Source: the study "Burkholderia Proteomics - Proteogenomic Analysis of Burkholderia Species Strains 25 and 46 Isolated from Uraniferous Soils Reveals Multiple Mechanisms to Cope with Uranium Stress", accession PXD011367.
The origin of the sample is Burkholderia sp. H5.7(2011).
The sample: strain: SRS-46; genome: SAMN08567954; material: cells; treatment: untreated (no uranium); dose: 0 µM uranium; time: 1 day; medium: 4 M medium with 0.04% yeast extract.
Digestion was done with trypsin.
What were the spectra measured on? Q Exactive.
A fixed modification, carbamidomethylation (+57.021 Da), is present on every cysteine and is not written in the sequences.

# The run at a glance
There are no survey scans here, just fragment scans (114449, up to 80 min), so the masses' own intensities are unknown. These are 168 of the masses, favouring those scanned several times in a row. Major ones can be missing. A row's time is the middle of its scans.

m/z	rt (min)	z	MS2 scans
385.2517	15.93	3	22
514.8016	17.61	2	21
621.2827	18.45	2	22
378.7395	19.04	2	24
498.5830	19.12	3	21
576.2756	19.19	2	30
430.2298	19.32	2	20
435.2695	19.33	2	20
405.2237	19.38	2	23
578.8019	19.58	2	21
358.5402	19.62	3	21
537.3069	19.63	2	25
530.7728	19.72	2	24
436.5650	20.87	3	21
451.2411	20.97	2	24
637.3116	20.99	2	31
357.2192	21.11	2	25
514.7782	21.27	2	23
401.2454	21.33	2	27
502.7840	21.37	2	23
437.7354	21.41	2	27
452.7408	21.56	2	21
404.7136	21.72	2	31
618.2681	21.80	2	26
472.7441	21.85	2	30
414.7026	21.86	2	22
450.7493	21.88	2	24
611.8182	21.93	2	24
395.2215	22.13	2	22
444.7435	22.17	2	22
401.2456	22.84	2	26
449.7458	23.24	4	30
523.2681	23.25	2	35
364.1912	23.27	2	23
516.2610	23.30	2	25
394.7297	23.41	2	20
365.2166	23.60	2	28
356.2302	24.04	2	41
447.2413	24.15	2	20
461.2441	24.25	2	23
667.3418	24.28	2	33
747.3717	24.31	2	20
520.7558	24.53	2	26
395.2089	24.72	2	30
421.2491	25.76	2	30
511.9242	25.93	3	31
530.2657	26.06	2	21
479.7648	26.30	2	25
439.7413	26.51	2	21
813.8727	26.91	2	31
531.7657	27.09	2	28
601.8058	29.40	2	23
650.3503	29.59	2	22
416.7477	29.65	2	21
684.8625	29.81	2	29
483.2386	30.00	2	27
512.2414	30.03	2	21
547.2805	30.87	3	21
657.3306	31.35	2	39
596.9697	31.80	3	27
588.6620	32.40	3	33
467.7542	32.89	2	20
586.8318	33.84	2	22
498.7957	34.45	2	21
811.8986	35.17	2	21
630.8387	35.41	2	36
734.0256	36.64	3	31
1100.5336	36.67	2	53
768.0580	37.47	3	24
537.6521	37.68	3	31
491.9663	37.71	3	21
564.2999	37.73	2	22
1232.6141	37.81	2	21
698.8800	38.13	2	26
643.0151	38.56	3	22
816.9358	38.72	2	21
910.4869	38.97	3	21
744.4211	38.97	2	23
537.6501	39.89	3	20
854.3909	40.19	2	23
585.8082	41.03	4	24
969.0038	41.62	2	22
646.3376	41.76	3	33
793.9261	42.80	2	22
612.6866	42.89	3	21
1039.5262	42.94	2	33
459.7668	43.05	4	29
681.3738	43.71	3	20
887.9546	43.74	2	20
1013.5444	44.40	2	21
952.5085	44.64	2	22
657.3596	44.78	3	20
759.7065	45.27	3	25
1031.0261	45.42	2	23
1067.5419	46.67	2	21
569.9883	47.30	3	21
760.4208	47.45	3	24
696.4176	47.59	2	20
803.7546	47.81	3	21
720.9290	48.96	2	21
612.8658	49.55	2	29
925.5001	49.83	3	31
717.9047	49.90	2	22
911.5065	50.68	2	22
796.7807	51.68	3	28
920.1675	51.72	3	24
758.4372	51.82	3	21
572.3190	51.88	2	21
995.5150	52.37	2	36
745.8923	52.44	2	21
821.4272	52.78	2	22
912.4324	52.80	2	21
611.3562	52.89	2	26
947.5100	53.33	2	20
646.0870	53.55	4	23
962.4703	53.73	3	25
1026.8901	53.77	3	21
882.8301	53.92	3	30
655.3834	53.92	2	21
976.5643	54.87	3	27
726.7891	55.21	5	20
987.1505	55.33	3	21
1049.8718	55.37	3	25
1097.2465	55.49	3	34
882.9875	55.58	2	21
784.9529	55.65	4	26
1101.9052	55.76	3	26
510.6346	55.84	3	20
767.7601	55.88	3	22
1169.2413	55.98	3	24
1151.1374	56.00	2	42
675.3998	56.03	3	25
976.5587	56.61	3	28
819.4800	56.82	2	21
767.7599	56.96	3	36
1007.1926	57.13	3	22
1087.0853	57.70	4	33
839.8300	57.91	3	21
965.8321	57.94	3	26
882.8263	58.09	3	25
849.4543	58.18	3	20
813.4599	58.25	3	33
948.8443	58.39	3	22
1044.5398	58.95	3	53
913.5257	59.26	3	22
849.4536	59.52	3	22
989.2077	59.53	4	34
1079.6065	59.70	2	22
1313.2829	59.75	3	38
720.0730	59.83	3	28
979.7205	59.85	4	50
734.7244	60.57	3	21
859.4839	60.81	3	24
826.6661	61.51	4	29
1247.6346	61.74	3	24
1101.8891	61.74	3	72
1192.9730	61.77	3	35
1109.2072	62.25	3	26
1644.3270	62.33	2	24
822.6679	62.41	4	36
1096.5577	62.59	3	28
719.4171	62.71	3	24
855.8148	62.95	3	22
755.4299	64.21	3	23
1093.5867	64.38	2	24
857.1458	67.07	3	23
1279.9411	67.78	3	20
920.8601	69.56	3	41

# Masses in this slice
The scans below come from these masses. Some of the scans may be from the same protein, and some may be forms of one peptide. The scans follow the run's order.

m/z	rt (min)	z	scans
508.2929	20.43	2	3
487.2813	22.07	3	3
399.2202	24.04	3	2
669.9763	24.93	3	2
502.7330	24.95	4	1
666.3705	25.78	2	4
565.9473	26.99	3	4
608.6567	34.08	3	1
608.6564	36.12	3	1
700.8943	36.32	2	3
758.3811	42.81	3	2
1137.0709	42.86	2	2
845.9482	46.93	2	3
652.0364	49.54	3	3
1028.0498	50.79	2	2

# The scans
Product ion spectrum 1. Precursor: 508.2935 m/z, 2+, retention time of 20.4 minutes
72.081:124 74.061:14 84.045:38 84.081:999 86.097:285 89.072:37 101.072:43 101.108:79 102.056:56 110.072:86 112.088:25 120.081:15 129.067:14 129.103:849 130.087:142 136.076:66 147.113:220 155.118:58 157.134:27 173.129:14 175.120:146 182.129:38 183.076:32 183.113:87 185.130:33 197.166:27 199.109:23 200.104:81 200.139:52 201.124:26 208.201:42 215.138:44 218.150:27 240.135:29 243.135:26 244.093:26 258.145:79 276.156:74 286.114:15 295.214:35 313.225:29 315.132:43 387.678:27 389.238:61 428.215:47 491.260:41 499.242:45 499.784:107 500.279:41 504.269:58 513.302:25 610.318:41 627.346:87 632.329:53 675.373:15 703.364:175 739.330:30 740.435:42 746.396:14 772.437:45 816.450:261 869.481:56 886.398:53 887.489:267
Explained peaks: 84.081 Imm-K-NH3, 129.103 y1-H2O, 86.097 Imm-L/I, 887.489 y8, 816.450 y7, 147.113 y1, 703.364 y6, 130.087 y1-NH3, 499.784 precursor-NH3++, 183.113 b2-NH3, 627.346 b6, 200.104 AQ internal, 258.145 y2-H2O, 101.108 a1, 276.156 y2, 389.238 y3, 504.269 y4, 102.056 Imm-E, 869.481 b8, 632.329 y5, 200.139 b2, 428.215 LAQD internal, 215.138 IE-CO internal, 315.132 AQD internal, 101.072 Imm-Q, 740.435 b7, 610.318 b6-NH3, 182.129 b2-H2O, 84.045 Imm-E-H2O, 295.214 b3-H2O, 185.130 AL internal, 313.225 b3, 157.134 AL-CO internal, 244.093 QD internal, 243.135 IE internal
Proposed sequence: KALAQDIEK
Match confidence: almost certain, 99%
Source protein: Fused uroporphyrinogen-III synthase HemD/membrane protein HemX (DF015_17990, A0AB74D593, Burkholderia ubonensis)

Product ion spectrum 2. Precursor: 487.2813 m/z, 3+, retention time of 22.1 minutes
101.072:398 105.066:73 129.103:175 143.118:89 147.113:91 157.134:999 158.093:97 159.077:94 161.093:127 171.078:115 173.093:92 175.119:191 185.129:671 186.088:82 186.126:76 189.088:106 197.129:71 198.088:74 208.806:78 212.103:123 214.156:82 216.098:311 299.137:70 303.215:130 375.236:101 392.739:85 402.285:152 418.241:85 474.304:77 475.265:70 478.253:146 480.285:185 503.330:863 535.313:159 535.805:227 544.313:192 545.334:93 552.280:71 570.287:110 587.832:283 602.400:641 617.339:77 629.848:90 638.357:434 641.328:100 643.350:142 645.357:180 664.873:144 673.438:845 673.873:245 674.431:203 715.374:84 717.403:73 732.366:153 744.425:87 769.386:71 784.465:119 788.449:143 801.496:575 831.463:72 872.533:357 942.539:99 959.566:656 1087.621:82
Explained peaks: 157.134 a2, 503.330 y4, 673.438 y6, 185.129 b2, 959.566 y9, 602.400 y5, 801.496 y7, 638.357 y12++, 101.072 Imm-Q, 872.533 y8, 216.098 SQ internal, 587.832 y11++, 673.873 y13++, 535.805 y10-NH3++, 544.313 y10++, 480.285 y9++, 129.103 y1-H2O, 535.313 y10-H2O++, 402.285 y3, 664.873 y13-H2O++, 303.215 y2, 161.093 TS-CO internal, 784.465 y7-NH3, 171.078 TS-H2O internal, 570.287 b6-H2O, 189.088 TS internal, 641.328 b7-H2O, 942.539 y9-NH3, 159.077 SA internal, 173.093 AT internal, 147.113 y1, 629.848 y12-NH3++, 392.739 y7-NH3++, 1087.621 y10, 198.088 SQ-H2O internal, 769.386 b8-H2O
Proposed sequence: LATSQSAQAVTVRK
Match confidence: almost certain, 99%
Source protein: a variant or close relative of Fused uroporphyrinogen-III synthase HemD/membrane protein HemX (DF015_17990, A0AB74D593, Burkholderia ubonensis)

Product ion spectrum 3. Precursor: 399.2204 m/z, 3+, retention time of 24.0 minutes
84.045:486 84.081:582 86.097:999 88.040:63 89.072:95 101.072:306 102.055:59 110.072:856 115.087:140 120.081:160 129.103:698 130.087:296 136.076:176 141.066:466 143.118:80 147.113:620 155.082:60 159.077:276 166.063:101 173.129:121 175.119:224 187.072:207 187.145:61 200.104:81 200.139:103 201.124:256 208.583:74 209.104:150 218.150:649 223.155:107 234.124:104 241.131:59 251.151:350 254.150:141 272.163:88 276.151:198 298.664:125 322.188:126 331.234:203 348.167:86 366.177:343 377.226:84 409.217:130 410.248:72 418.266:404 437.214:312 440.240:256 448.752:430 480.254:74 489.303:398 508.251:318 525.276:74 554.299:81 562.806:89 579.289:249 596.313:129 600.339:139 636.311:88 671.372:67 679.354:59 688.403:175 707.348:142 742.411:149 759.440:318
Explained peaks: 86.097 Imm-L/I, 110.072 Imm-H, 129.103 y1-H2O, 218.150 y2, 147.113 y1, 84.081 Imm-K-NH3, 84.045 Imm-Q-NH3, 448.752 y9++, 418.266 y4, 489.303 y5, 251.151 LH internal, 366.177 DLH internal, 508.251 b5, 759.440 y8, 437.214 b4, 101.072 Imm-Q, 130.087 y1-NH3, 159.077 a2, 440.240 y9-NH3++, 201.124 y2-NH3, 579.289 b6, 187.072 b2, 331.234 y3, 688.403 y7, 209.104 HA internal, 742.411 y8-NH3, 707.348 b7, 600.339 y6-NH3, 409.217 a4, 322.188 LHA internal, 223.155 LH-CO internal, 200.139 y2-H2O, 562.806 y11++, 272.163 a3, 200.104 AQ internal, 554.299 y11-NH3++, 480.254 a5, 525.276 b11++, 671.372 y7-NH3, 88.040 Imm-D, 679.354 a7
Proposed sequence: ADLHAAQASLAK
Match confidence: almost certain, 99%
Source protein: Fused uroporphyrinogen-III synthase HemD/membrane protein HemX (DF015_17990, A0AB74D593, Burkholderia ubonensis)

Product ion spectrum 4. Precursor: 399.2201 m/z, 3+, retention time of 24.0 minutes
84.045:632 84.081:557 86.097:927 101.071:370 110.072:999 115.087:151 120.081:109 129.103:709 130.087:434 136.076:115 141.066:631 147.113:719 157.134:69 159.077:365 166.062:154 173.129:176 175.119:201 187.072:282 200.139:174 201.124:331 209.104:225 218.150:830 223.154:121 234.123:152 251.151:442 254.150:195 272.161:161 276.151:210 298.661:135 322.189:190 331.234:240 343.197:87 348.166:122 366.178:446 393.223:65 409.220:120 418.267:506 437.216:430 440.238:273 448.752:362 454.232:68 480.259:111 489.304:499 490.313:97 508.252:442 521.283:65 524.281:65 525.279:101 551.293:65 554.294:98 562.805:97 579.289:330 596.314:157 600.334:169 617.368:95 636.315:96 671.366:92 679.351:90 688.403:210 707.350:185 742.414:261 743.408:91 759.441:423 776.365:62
The same precursor as scan 3 and at about the same time. The peaks in common include that scan's y2, y3, y4, y5, y7, y8, y9++ and y11++.
Explained peaks: 110.072 Imm-H, 86.097 Imm-L/I, 218.150 y2, 147.113 y1, 129.103 y1-H2O, 84.045 Imm-Q-NH3, 84.081 Imm-K-NH3, 418.267 y4, 489.304 y5, 366.178 DLH internal, 251.151 LH internal, 508.252 b5, 130.087 y1-NH3, 437.216 b4, 759.441 y8, 101.071 Imm-Q, 159.077 a2, 448.752 y9++, 201.124 y2-NH3, 579.289 b6, 187.072 b2, 440.238 y9-NH3++, 742.414 y8-NH3, 331.234 y3, 209.104 HA internal, 688.403 y7, 322.189 LHA internal, 707.350 b7, 200.139 y2-H2O, 600.334 y6-NH3, 272.161 a3, 223.154 LH-CO internal, 409.220 a4, 480.259 a5, 525.279 b11++, 554.294 y11-NH3++, 562.805 y11++, 617.368 y6, 671.366 y7-NH3, 679.351 a7, 343.197 ASLA internal, 393.223 LHAA internal, 551.293 a6
Proposed sequence: ADLHAAQASLAK
Match confidence: almost certain, 99%
Source protein: Fused uroporphyrinogen-III synthase HemD/membrane protein HemX (DF015_17990, A0AB74D593, Burkholderia ubonensis)

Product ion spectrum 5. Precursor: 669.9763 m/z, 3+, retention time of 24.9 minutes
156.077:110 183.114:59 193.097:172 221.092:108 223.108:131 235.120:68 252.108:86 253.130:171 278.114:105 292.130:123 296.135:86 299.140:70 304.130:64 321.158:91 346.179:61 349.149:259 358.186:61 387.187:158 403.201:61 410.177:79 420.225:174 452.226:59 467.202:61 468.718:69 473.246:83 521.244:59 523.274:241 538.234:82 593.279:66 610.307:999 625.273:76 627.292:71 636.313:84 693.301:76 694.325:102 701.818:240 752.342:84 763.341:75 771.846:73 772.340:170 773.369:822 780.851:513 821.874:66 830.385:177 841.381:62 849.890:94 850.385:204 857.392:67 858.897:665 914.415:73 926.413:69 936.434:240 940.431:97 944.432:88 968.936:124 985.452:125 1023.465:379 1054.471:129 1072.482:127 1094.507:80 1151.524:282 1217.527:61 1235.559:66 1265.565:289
Explained peaks: 610.307 y5, 773.369 y6, 858.897 y16++, 780.851 y14++, 1023.465 y8, 1265.565 y11, 1151.524 y10, 349.149 b4, 523.274 y4, 701.818 y12++, 936.434 y7, 850.385 y16-NH3++, 830.385 y15++, 193.097 GY-CO internal, 253.130 y2, 772.340 y14-NH3++, 387.187 y6++, 1054.471 b12-H2O, 1072.482 b12, 985.452 b11, 968.936 y18++, 292.130 b3, 156.077 y1, 221.092 GY internal, 278.114 GYG internal, 940.431 y17++, 849.890 y16-H2O++, 321.158 a4, 296.135 GTH internal, 252.108 HN internal, 752.342 y13++, 1094.507 y9, 410.177 GTHN internal, 693.301 y12-NH3++, 914.415 b10, 771.846 y14-H2O++, 627.292 y17+++, 468.718 y7++, 235.120 y2-H2O, 857.392 b9, 821.874 y15-NH3++, 593.279 y5-NH3, 1217.527 b13-H2O, 358.186 SNR internal, 521.244 YSNR internal
Proposed sequence: AGYGVGTHNGASYYSNRPH
Match confidence: almost certain, 99%
Source protein: Uncharacterized protein (C5615_17885, A0A2S8IQJ2, Burkholderia cepacia)

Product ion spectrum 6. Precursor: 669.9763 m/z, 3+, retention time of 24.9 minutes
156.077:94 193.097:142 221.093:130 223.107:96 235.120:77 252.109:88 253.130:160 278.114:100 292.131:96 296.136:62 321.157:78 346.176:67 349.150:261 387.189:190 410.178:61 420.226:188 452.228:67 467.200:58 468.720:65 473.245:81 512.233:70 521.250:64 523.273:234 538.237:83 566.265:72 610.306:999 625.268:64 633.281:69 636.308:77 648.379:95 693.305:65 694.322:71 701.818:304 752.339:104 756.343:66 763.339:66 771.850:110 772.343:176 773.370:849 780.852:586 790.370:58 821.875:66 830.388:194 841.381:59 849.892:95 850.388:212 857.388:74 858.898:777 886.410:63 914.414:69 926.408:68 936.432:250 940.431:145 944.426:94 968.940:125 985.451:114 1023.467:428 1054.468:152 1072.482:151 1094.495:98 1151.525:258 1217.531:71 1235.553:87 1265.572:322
Same precursor as scan 5 and at about the same time. Shared peaks include scan 5's y11, y12++, y13++, y14++, y15++, y16++, y17++ and y18++.
Explained peaks: 610.306 y5, 773.370 y6, 858.898 y16++, 780.852 y14++, 1023.467 y8, 1265.572 y11, 701.818 y12++, 349.150 b4, 1151.525 y10, 936.432 y7, 523.273 y4, 850.388 y16-NH3++, 830.388 y15++, 387.189 y6++, 772.343 y14-NH3++, 253.130 y2, 1054.468 b12-H2O, 1072.482 b12, 940.431 y17++, 193.097 GY-CO internal, 221.093 GY internal, 968.940 y18++, 985.451 b11, 771.850 y14-H2O++, 752.339 y13++, 278.114 GYG internal, 1094.495 y9, 292.131 b3, 849.892 y16-H2O++, 156.077 y1, 252.109 HN internal, 1235.553 b13, 321.157 a4, 235.120 y2-H2O, 857.388 b9, 1217.531 b13-H2O, 512.233 y8++, 633.281 y11++, 914.414 b10, 821.875 y15-NH3++, 756.343 y6-NH3, 693.305 y12-NH3++, 468.720 y7++, 521.250 YSNR internal, 296.136 GTH internal, 410.178 GTHN internal
Proposed sequence: AGYGVGTHNGASYYSNRPH
Match confidence: almost certain, 99%
Source protein: Uncharacterized protein (C5615_17885, A0A2S8IQJ2, Burkholderia cepacia)

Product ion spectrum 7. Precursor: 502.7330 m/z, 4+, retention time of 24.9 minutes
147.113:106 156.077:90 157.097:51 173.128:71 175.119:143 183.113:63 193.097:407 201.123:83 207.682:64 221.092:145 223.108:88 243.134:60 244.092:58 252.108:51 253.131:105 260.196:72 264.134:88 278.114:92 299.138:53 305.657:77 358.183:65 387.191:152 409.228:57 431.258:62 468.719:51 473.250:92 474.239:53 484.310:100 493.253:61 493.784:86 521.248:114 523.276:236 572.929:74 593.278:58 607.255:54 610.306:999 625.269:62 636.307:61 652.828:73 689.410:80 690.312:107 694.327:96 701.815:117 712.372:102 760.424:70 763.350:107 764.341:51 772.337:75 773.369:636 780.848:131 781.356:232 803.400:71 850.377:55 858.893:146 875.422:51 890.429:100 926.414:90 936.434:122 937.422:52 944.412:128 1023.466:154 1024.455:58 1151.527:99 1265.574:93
Same neutral mass as scan 5, at another charge and at about the same time. The peaks in common include scan 5's y7, y7++, y8, y10, y11, y12++, y14++ and y16++.
Explained peaks: 610.306 y5, 773.369 y6, 193.097 GY-CO internal, 523.276 y4, 781.356 y14++ iso1, 1023.466 y8, 387.191 y6++, 858.893 y16++, 221.092 GY internal, 780.848 y14++, 936.434 y7, 701.815 y12++, 521.248 YSNR internal, 253.131 y2, 1151.527 y10, 1265.574 y11, 278.114 GYG internal, 156.077 y1, 264.134 a3, 305.657 y5++, 772.337 y14-NH3++, 572.929 y16+++, 358.183 SNR internal, 593.278 y5-NH3, 409.228 y3, 850.377 y16-NH3++, 157.097 GV internal, 252.108 HN internal, 468.719 y7++
Proposed sequence: AGYGVGTHNGASYYSNRPH
Match confidence: almost certain, 99%
Source protein: Uncharacterized protein (C5615_17885, A0A2S8IQJ2, Burkholderia cepacia)

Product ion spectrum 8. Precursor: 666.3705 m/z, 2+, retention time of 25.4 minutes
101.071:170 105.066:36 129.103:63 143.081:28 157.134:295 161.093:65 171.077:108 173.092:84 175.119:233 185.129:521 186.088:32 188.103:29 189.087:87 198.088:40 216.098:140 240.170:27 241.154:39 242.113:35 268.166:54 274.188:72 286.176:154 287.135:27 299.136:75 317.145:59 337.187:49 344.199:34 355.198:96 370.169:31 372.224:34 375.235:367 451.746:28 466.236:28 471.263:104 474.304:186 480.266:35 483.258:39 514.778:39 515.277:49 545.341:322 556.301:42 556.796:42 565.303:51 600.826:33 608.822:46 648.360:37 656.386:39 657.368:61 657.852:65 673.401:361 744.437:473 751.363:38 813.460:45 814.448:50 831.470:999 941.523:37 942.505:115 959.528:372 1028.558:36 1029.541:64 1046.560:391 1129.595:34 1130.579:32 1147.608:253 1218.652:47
Against scan 2, the neutral mass is about 128.10 Da lighter. Shared peaks include scan 2's b2. Moved by the same mass: scan 2's y2 to 175.119 (y1 here), y3 to 274.188 (y2 here), y4 to 375.235 (y3 here), y5 to 474.304 (y4 here), y6 to 545.341 (y5 here).
Explained peaks: 831.470 y8, 185.129 b2, 744.437 y7, 1046.560 y10, 959.528 y9, 375.235 y3, 673.401 y6, 545.341 y5, 157.134 a2, 1147.608 y11, 175.119 y1, 474.304 y4, 101.071 Imm-Q, 286.176 b3, 216.098 SQ internal, 942.505 y9-NH3, 171.077 TS-H2O internal, 471.263 y9-H2O++, 355.198 b4-H2O, 189.087 TS internal, 173.092 AT internal, 299.136 TSQ-H2O internal, 274.188 y2, 161.093 TS-CO internal, 657.852 precursor-NH3++, 1029.541 y10-NH3, 657.368 precursor-H2O++, 317.145 TSQ internal, 268.166 b3-H2O, 565.303 y11-H2O++, 814.448 y8-NH3, 515.277 y10-H2O++ iso1, 1218.652 y12, 813.460 y8-H2O, 198.088 SQ-H2O internal, 514.778 y10-H2O++, 483.258 b5-H2O, 941.523 y9-H2O, 1028.558 y10-H2O, 480.266 y9++, 1129.595 y11-H2O, 600.826 y12-H2O++, 1130.579 y11-NH3, 188.103 SQ-CO internal, 287.135 QSA internal
Proposed sequence: LATSQSAQAVTVR
Match confidence: almost certain, 99%
Source protein: a variant or close relative of Fused uroporphyrinogen-III synthase HemD/membrane protein HemX (DF015_17990, A0AB74D593, Burkholderia ubonensis)

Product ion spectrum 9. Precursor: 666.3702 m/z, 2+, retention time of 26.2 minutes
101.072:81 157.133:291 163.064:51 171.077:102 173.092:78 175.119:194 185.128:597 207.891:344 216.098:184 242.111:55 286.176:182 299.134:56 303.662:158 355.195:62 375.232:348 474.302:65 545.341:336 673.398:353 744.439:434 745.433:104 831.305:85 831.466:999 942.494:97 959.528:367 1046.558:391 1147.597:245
Same precursor as scan 8. Shared peaks include scan 8's y4, y5, y6, y7, y8, y9, y10 and y11.
Explained peaks: 831.466 y8, 185.128 b2, 744.439 y7, 1046.558 y10, 959.528 y9, 673.398 y6, 375.232 y3, 545.341 y5, 157.133 a2, 1147.597 y11, 175.119 y1, 216.098 SQ internal, 286.176 b3, 942.494 y9-NH3, 101.072 Imm-Q, 173.092 AT internal, 474.302 y4, 355.195 b4-H2O
Proposed sequence: LATSQSAQAVTVR
Match confidence: almost certain, 99%
Source protein: a variant or close relative of Fused uroporphyrinogen-III synthase HemD/membrane protein HemX (DF015_17990, A0AB74D593, Burkholderia ubonensis)

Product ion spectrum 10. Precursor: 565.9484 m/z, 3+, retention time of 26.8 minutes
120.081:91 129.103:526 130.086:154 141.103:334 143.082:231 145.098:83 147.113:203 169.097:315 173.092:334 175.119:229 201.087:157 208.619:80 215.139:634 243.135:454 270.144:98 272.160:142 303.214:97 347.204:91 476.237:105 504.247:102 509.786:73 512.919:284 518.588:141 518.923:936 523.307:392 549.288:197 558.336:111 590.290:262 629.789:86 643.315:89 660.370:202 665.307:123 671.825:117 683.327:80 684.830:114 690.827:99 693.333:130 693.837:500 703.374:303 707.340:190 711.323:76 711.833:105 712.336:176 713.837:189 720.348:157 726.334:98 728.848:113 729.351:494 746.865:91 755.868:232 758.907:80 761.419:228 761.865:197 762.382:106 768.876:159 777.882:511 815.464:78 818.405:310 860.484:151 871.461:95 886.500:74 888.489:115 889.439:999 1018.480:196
Explained peaks: none made
Proposed sequence: not identified
Some peaks fit a peptide that may have been co-isolated: LEADLNETAR (2+, m/z 566.29): 175.119 y1, 243.135 b2, 347.204 y3, 590.290 y5, 703.374 y6, 818.405 y7, 889.439 y8, 1018.480 y9

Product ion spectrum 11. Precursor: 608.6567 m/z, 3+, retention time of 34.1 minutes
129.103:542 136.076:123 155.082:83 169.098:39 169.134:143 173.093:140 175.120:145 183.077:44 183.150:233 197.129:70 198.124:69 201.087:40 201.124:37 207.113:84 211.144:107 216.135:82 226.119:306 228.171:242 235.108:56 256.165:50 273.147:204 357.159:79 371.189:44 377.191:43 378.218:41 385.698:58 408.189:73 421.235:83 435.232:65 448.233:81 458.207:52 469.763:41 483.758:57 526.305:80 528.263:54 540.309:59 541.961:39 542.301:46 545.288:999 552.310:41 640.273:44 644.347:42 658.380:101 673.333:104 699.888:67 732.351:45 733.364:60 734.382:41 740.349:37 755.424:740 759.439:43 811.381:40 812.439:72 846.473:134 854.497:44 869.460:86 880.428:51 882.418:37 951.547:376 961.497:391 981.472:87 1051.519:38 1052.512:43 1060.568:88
Explained peaks: 545.288 y5, 755.424 y7, 951.547 y9, 226.119 PQ internal, 183.150 PI-CO internal, 273.147 y5++, 175.120 y1, 169.134 PV-CO internal, 173.093 a2, 211.144 PI internal, 673.333 PQMTSK internal, 658.380 y6, 216.135 SK internal, 448.233 y4, 357.159 PQM internal, 408.189 b4-H2O, 812.439 y15++, 197.129 PV internal, 198.124 PQ-CO internal, 699.888 y13++, 528.263 y5-NH3, 458.207 PQMT internal, 183.077 b2-H2O, 854.497 y8, 640.273 b6-H2O, 1052.512 b10-NH3, 377.191 y3, 378.218 y7++, 201.087 b2, 541.961 y15+++, 169.098 AP internal, 1051.519 b10-H2O
Proposed sequence: EAPQMTSKPVPIPAMAR
Match confidence: almost certain, 99%
Source protein: Uncharacterized protein (C5615_17885, A0A2S8IQJ2, Burkholderia cepacia)

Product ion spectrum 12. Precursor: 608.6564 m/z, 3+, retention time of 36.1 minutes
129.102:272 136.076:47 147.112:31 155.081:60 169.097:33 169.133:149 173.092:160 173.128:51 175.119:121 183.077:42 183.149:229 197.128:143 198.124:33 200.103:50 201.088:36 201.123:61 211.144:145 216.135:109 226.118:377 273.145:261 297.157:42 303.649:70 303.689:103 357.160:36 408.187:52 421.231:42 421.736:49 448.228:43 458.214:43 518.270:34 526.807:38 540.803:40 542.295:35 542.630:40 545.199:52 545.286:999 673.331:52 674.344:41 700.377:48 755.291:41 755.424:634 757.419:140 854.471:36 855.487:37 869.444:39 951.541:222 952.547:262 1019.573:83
Same precursor as scan 11, but 2 min later. Recurring here: scan 11's b2, y1, y4, y5, y5++, y7 and y9.
Explained peaks: 545.286 y5, 755.424 y7, 226.118 PQ internal, 952.547 y9 iso1, 273.145 y5++, 183.149 PI-CO internal, 951.541 y9, 173.092 a2, 169.133 PV-CO internal, 211.144 PI internal, 197.128 PV internal, 175.119 y1, 216.135 SK internal, 673.331 PQMTSK internal, 408.187 b4-H2O, 448.228 y4, 297.157 APQ internal, 183.077 b2-H2O, 357.160 PQM internal, 201.088 b2, 198.124 PQ-CO internal, 169.097 AP internal
Proposed sequence: EAPQMTSKPVPIPAMAR
Match confidence: highly likely, 90%
Source protein: Uncharacterized protein (C5615_17885, A0A2S8IQJ2, Burkholderia cepacia)

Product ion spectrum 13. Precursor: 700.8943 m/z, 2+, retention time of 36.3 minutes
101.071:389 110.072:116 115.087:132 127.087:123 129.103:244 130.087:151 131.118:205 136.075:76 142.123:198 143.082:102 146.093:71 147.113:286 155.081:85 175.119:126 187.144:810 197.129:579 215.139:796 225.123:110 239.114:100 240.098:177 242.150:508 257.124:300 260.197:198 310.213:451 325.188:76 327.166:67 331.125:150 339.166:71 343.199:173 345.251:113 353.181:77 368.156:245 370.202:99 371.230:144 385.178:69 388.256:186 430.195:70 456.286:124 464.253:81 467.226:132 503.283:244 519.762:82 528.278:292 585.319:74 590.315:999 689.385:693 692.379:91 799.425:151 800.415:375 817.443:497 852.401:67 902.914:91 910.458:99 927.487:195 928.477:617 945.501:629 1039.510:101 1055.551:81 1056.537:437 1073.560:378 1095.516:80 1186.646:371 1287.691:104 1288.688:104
Explained peaks: 590.315 y5, 187.144 a2, 215.139 b2, 689.385 y6, 945.501 y8, 928.477 y8-NH3, 197.129 b2-H2O, 242.150 LQ internal, 817.443 y7, 310.213 b3-H2O, 1056.537 y9-NH3, 101.071 Imm-Q, 1073.560 y9, 800.415 y7-NH3, 1186.646 y10, 257.124 QQ internal, 528.278 y9-H2O++, 147.113 y1, 503.283 y4, 129.103 y1-H2O, 260.197 y2, 927.487 y8-H2O, 388.256 y3, 343.199 TLQ internal, 130.087 y1-NH3, 799.425 y7-H2O, 331.125 SDQ internal, 371.230 y3-NH3, 456.286 b4, 1287.691 y11, 1288.688 y11 iso1, 692.379 precursor-NH3++, 464.253 y8-H2O++, 1055.551 y9-H2O, 325.188 TLQ-H2O internal, 430.195 QVSD internal
Proposed sequence: ITLQQQVSDQLK
Match confidence: almost certain, 99%
Source protein: CobQ/CobB/MinD/ParA nucleotide binding domain protein (DM43_5972, A0AA89CJ35, Burkholderia cepacia)

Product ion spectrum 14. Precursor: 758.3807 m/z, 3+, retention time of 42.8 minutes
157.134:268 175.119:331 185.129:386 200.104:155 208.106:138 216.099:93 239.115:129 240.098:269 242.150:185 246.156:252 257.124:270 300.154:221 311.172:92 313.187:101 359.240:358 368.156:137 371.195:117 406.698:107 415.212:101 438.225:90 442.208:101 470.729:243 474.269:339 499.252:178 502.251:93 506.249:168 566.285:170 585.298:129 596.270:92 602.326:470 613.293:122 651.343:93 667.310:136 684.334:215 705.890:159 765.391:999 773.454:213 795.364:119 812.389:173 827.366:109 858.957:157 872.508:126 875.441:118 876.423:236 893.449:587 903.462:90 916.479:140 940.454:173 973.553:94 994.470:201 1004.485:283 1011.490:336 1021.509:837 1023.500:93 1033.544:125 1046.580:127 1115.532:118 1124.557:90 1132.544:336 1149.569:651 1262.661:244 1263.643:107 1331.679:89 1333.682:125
Explained peaks: 765.391 y6, 1021.509 y8, 1149.569 y9, 893.449 y7, 602.326 y5, 185.129 b2, 359.240 y3, 474.269 y4, 1011.490 b10, 1132.544 y9-NH3, 175.119 y1, 1004.485 y8-NH3, 257.124 QQ internal, 157.134 a2, 246.156 y2, 1262.661 y10, 876.423 y7-NH3, 300.154 b3, 684.334 b7, 994.470 b10-NH3, 242.150 LQ internal, 499.252 b5, 812.389 b8, 940.454 b9, 566.285 y9-H2O++, 200.104 AQ internal, 667.310 b7-NH3, 585.298 y5-NH3, 1333.682 y11, 613.293 b6, 795.364 b8-NH3, 875.441 y7-H2O, 371.195 b4, 313.187 QAL internal, 442.208 QNAQ internal, 502.251 y8-H2O++, 596.270 b6-NH3, 438.225 y7-H2O++, 1124.557 b11
Proposed sequence: LADAQNAQQALQQQYQDLAR
Match confidence: almost certain, 99%
Source protein: Fused uroporphyrinogen-III synthase HemD/membrane protein HemX (DF015_17990, A0AB74D593, Burkholderia ubonensis)

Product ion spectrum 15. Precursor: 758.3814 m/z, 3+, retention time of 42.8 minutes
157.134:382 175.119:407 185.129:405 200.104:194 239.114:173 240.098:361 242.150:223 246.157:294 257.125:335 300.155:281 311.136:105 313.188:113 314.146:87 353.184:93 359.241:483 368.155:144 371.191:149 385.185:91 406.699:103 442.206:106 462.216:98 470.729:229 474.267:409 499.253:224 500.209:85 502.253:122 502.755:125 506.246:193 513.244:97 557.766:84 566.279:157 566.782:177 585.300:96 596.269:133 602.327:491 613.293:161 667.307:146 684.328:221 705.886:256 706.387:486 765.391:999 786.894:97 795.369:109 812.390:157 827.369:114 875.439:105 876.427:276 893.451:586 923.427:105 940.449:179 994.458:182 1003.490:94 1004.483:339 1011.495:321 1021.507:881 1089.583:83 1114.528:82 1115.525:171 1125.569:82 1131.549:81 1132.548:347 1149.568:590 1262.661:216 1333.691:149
Same precursor as scan 14 and at about the same time. The peaks in common include that scan's y4, y5, y6, y7, y8, y9, y10 and y11.
Explained peaks: 765.391 y6, 1021.507 y8, 1149.568 y9, 893.451 y7, 602.327 y5, 359.241 y3, 474.267 y4, 175.119 y1, 185.129 b2, 157.134 a2, 1132.548 y9-NH3, 1004.483 y8-NH3, 257.125 QQ internal, 1011.495 b10, 246.157 y2, 300.155 b3, 876.427 y7-NH3, 499.253 b5, 242.150 LQ internal, 684.328 b7, 1262.661 y10, 200.104 AQ internal, 994.458 b10-NH3, 940.449 b9, 566.782 y9-H2O++ iso1, 613.293 b6, 566.279 y9-H2O++, 812.390 b8, 371.191 b4, 1333.691 y11, 667.307 b7-NH3, 596.269 b6-NH3, 502.755 y8-H2O++ iso1, 502.253 y8-H2O++, 313.188 QAL internal, 795.369 b8-NH3, 442.206 QNAQ internal, 923.427 b9-NH3, 875.439 y7-H2O, 786.894 y13-NH3++, 585.300 y5-NH3, 1003.490 y8-H2O, 353.184 b4-H2O, 385.185 QQQ internal, 314.146 AQN internal, 1131.549 y9-H2O
Proposed sequence: LADAQNAQQALQQQYQDLAR
Match confidence: almost certain, 99%
Source protein: Fused uroporphyrinogen-III synthase HemD/membrane protein HemX (DF015_17990, A0AB74D593, Burkholderia ubonensis)

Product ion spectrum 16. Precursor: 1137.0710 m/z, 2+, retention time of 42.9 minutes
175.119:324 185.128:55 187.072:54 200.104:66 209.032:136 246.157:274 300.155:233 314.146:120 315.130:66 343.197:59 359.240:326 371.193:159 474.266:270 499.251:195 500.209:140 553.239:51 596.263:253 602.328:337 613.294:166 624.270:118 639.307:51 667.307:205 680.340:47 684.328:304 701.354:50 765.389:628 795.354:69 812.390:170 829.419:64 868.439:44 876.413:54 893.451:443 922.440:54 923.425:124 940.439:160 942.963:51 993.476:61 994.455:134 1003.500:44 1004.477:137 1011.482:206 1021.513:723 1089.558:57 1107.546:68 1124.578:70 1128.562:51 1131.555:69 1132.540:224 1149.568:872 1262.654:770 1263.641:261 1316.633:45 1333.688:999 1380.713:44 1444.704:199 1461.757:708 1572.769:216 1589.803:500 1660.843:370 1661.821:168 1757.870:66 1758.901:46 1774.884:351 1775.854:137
Same neutral mass as scan 15, in a different charge state and at about the same time. Shared peaks include scan 15's y4, y5, y6, y7, y8, y9, y10 and y11.
Explained peaks: 1333.688 y11, 1149.568 y9, 1262.654 y10, 1021.513 y8, 1461.757 y12, 765.389 y6, 1589.803 y13, 893.451 y7, 1660.843 y14, 1774.884 y15, 602.328 y5, 359.240 y3, 175.119 y1, 684.328 b7, 246.157 y2, 474.266 y4, 596.263 b6-NH3, 300.155 b3, 1132.540 y9-NH3, 1572.769 y13-NH3, 1011.482 b10, 667.307 b7-NH3, 1444.704 y12-NH3, 499.251 b5, 812.390 b8, 613.294 b6, 940.439 b9, 371.193 b4, 1004.477 y8-NH3, 994.455 b10-NH3, 923.425 b9-NH3, 314.146 AQN internal, 1124.578 b11, 795.354 b8-NH3, 1131.555 y9-H2O, 1107.546 b11-NH3, 1757.870 y15-NH3, 200.104 AQ internal, 315.130 DAQ internal, 993.476 b10-H2O, 343.197 a4, 185.128 b2, 922.440 b9-H2O, 187.072 AD internal, 876.413 y7-NH3, 942.963 y16-H2O++, 1128.562 precursor-NH3++, 1003.500 y8-H2O
Proposed sequence: LADAQNAQQALQQQYQDLAR
Match confidence: almost certain, 99%
Source protein: Fused uroporphyrinogen-III synthase HemD/membrane protein HemX (DF015_17990, A0AB74D593, Burkholderia ubonensis)

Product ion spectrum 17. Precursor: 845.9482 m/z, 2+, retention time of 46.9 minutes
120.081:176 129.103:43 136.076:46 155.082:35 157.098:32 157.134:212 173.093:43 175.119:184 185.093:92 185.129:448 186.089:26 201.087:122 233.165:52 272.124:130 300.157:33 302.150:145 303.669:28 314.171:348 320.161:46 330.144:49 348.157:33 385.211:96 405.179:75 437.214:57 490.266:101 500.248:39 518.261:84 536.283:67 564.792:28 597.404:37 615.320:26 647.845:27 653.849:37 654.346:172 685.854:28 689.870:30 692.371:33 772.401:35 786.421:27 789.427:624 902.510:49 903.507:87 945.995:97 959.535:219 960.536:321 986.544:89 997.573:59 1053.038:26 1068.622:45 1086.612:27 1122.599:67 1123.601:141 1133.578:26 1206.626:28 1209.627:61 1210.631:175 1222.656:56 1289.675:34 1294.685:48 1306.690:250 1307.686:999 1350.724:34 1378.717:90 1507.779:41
Explained peaks: 789.427 y7, 185.129 b2, 314.171 b3, 1306.690 y12, 959.535 y9, 157.134 a2, 175.119 y1, 120.081 Imm-F, 272.124 AEA internal, 201.087 AE internal, 385.211 b4, 185.093 PS internal, 518.261 PSYGL internal, 405.179 PSYG internal, 1122.599 y10, 536.283 y4, 1209.627 y11, 437.214 y3, 330.144 PSY-H2O internal, 902.510 y8, 136.076 Imm-Y, 129.103 GV-CO internal, 653.849 y12++, 772.401 y7-NH3, 155.082 PG internal, 348.157 PSY internal, 692.371 y6, 157.098 GV internal
Proposed sequence: LAEAPSYGLPGVVFDR
Match confidence: almost certain, 99%
Source protein: CobQ/CobB/MinD/ParA nucleotide binding domain protein (DM43_5972, A0AA89CJ35, Burkholderia cepacia)
Likely co-fragmented peptide: ATFIVDPDNTIQHVSINNLNVGR (3+, m/z 846.44): 173.093 b2, 320.161 b3, 786.421 y7, 986.544 y9, 1350.724 y12

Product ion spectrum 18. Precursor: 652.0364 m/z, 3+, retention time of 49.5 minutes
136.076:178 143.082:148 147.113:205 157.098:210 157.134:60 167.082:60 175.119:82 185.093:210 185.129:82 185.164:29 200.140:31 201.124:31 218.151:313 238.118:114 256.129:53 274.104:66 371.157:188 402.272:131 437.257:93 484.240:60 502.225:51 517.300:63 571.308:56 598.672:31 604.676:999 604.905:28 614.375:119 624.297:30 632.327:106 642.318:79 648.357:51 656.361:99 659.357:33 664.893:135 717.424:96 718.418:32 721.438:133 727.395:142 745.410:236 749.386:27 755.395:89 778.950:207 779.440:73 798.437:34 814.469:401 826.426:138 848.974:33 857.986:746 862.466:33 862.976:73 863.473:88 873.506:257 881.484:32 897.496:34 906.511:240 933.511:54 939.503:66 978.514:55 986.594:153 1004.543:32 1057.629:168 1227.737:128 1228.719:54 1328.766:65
Explained peaks: 604.676 y18+++, 857.986 y17++, 814.469 y16++, 218.151 y2, 873.506 y8, 906.511 y18++, 745.410 y7, 185.093 PS internal, 157.098 PS-CO internal, 778.950 y15++, 147.113 y1, 371.157 PSAD internal, 1057.629 y10, 986.594 y9, 143.082 b2, 727.395 y7-H2O, 664.893 y13++, 721.438 y14++, 402.272 y4, 1227.737 y12, 614.375 y12++, 238.118 APS-H2O internal, 632.327 y6, 437.257 y8++, 185.129 LA internal, 274.104 SAD internal, 517.300 y5, 167.082 PS-H2O internal, 484.240 PSADL internal, 157.134 LA-CO internal, 933.511 y19-NH3++, 256.129 APS internal, 848.974 y17-H2O++, 201.124 y2-NH3, 200.140 y2-H2O
Proposed sequence: AAPSADLTGLAIKLDDAIAK
Match confidence: almost certain, 99%
Source protein: Fused uroporphyrinogen-III synthase HemD/membrane protein HemX (DF015_17990, A0AB74D593, Burkholderia ubonensis)

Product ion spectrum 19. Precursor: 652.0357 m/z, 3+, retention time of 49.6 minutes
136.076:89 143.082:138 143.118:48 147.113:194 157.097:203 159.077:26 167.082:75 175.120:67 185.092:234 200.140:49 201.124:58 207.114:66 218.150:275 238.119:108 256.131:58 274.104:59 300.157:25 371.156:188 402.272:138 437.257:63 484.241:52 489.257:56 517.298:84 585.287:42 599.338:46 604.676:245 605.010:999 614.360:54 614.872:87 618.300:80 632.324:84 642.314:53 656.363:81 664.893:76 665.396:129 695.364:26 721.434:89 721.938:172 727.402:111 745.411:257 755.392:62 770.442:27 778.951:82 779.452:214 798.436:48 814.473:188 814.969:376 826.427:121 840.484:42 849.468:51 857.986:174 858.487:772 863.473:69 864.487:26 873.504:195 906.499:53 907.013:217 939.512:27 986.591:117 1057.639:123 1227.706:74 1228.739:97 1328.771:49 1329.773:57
The same precursor as scan 18 and at about the same time. Shared peaks include scan 18's y9, y10, y13++, y14++, y15++, y16++, y17++ and y18+++.
Explained peaks: 218.150 y2, 745.411 y7, 604.676 y18+++, 873.504 y8, 147.113 y1, 371.156 PSAD internal, 814.473 y16++, 857.986 y17++, 143.082 b2, 402.272 y4, 1057.639 y10, 986.591 y9, 727.402 y7-H2O, 238.119 APS-H2O internal, 721.434 y14++, 517.298 y5, 632.324 y6, 778.951 y15++, 664.893 y13++, 437.257 y8++, 274.104 SAD internal, 201.124 y2-NH3, 256.131 APS internal, 1329.773 y13 iso1, 484.241 PSADL internal, 849.468 y17-NH3++, 1328.771 y13, 200.140 y2-H2O, 585.287 PSADLT internal, 770.442 y15-NH3++, 300.157 ADL internal
Proposed sequence: AAPSADLTGLAIKLDDAIAK
Match confidence: almost certain, 99%
Source protein: Fused uroporphyrinogen-III synthase HemD/membrane protein HemX (DF015_17990, A0AB74D593, Burkholderia ubonensis)

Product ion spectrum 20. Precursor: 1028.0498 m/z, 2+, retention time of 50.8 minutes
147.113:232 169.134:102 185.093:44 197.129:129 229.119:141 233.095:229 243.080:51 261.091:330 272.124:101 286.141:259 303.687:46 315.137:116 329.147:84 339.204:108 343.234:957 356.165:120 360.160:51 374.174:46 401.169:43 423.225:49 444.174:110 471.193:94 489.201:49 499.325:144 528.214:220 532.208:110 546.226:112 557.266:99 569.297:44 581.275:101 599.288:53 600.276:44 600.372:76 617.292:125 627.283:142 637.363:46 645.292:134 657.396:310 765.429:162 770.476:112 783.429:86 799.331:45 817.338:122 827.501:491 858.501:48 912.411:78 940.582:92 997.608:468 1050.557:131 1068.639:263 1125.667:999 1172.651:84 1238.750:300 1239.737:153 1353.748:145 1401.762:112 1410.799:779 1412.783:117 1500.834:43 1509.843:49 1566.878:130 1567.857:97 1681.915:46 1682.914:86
Explained peaks: 1125.667 y13, 343.234 y3, 1410.799 y16, 827.501 y9, 997.608 y11, 261.091 b2, 657.396 y7, 1238.750 y14, 1068.639 y12, 286.141 LDG internal, 147.113 y1, 233.095 a2, 528.214 b5-H2O, 499.325 y5, 627.283 b6-H2O, 229.119 LD internal, 645.292 b6, 1566.878 y18, 197.129 VP internal, 817.338 b8, 356.165 b3-H2O, 546.226 b5, 770.476 y8, 169.134 VP-CO internal, 272.124 DGV internal, 471.193 b4-H2O, 940.582 y10, 1682.914 y19 iso1, 329.147 DGVG internal, 912.411 b9-H2O, 600.372 y6, 360.160 MLD internal, 243.080 b2-H2O, 489.201 b4, 374.174 b3, 1681.915 y19, 799.331 b8-H2O
Proposed sequence: EMLDGVGDIGAGIGLGTGVPVK
Match confidence: almost certain, 99%
Source protein: Uncharacterized protein (C5615_17885, A0A2S8IQJ2, Burkholderia cepacia)

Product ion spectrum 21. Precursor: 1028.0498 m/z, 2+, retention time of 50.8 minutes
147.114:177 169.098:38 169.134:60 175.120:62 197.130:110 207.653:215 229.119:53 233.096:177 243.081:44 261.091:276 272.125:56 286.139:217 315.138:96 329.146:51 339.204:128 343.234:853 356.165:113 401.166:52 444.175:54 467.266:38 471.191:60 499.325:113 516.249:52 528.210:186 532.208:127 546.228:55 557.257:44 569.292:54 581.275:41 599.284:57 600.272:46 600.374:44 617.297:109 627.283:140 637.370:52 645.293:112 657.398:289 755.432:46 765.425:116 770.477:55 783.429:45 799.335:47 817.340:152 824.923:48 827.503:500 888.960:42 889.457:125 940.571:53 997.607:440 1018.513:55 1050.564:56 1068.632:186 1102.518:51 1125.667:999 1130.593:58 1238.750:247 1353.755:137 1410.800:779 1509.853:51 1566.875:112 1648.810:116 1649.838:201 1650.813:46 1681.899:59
The same precursor as scan 20 and at about the same time. Shared peaks include that scan's y10, y11, y12, y13, y14, y16, y18 and y19.
Explained peaks: 1125.667 y13, 343.234 y3, 1410.800 y16, 827.503 y9, 997.607 y11, 657.398 y7, 261.091 b2, 1238.750 y14, 286.139 LDG internal, 528.210 b5-H2O, 1068.632 y12, 233.096 a2, 147.114 y1, 817.340 b8, 627.283 b6-H2O, 356.165 b3-H2O, 499.325 y5, 645.293 b6, 1566.875 y18, 197.130 VP internal, 617.297 a6, 169.134 VP-CO internal, 471.191 b4-H2O, 1681.899 y19, 272.125 DGV internal, 770.477 y8, 546.228 b5, 229.119 LD internal, 940.571 y10, 1509.853 y17, 329.146 DGVG internal, 799.335 b8-H2O, 755.432 y17++, 600.374 y6, 243.081 b2-H2O
Proposed sequence: EMLDGVGDIGAGIGLGTGVPVK
Match confidence: almost certain, 99%
Source protein: Uncharacterized protein (C5615_17885, A0A2S8IQJ2, Burkholderia cepacia)

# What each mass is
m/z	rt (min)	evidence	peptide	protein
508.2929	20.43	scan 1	KALAQDIEK	Fused uroporphyrinogen-III synthase HemD/membrane protein HemX (A0AB74D593)
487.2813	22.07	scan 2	LATSQSAQAVTVRK	a variant or close relative of Fused uroporphyrinogen-III synthase HemD/membrane protein HemX (A0AB74D593)
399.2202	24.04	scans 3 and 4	ADLHAAQASLAK	Fused uroporphyrinogen-III synthase HemD/membrane protein HemX (A0AB74D593)
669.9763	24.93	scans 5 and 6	AGYGVGTHNGASYYSNRPH	Uncharacterized protein (A0A2S8IQJ2)
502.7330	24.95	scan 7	AGYGVGTHNGASYYSNRPH	Uncharacterized protein (A0A2S8IQJ2)
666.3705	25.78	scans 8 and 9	LATSQSAQAVTVR	a variant or close relative of Fused uroporphyrinogen-III synthase HemD/membrane protein HemX (A0AB74D593)
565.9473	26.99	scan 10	unlabelled	-
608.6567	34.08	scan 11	EAPQMTSKPVPIPAMAR	Uncharacterized protein (A0A2S8IQJ2)
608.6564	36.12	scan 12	EAPQMTSKPVPIPAMAR	Uncharacterized protein (A0A2S8IQJ2)
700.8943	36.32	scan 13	ITLQQQVSDQLK	CobQ/CobB/MinD/ParA nucleotide binding domain protein (A0AA89CJ35)
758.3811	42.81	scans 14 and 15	LADAQNAQQALQQQYQDLAR	Fused uroporphyrinogen-III synthase HemD/membrane protein HemX (A0AB74D593)
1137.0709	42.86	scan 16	LADAQNAQQALQQQYQDLAR	Fused uroporphyrinogen-III synthase HemD/membrane protein HemX (A0AB74D593)
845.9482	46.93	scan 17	LAEAPSYGLPGVVFDR	CobQ/CobB/MinD/ParA nucleotide binding domain protein (A0AA89CJ35)
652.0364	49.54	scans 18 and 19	AAPSADLTGLAIKLDDAIAK	Fused uroporphyrinogen-III synthase HemD/membrane protein HemX (A0AB74D593)
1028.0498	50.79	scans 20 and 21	EMLDGVGDIGAGIGLGTGVPVK	Uncharacterized protein (A0A2S8IQJ2)

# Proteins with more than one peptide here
- Scans 1, 2, 3, 4, 8, 9, 14, 15, 16, 18 and 19: 6 peptides of Fused uroporphyrinogen-III synthase HemD/membrane protein HemX (DF015_17990, A0AB74D593, Burkholderia ubonensis) or of its close relatives.
- Scans 5, 6, 7, 11, 12, 20 and 21: 3 peptides of Uncharacterized protein (C5615_17885, A0A2S8IQJ2, Burkholderia cepacia). These scans cover residues 542-599 of its 599 residues.
- Scans 13 and 17: 2 peptides of CobQ/CobB/MinD/ParA nucleotide binding domain protein (DM43_5972, A0AA89CJ35, Burkholderia cepacia). These scans cover residues 190-201 and 219-234 of its 259 residues.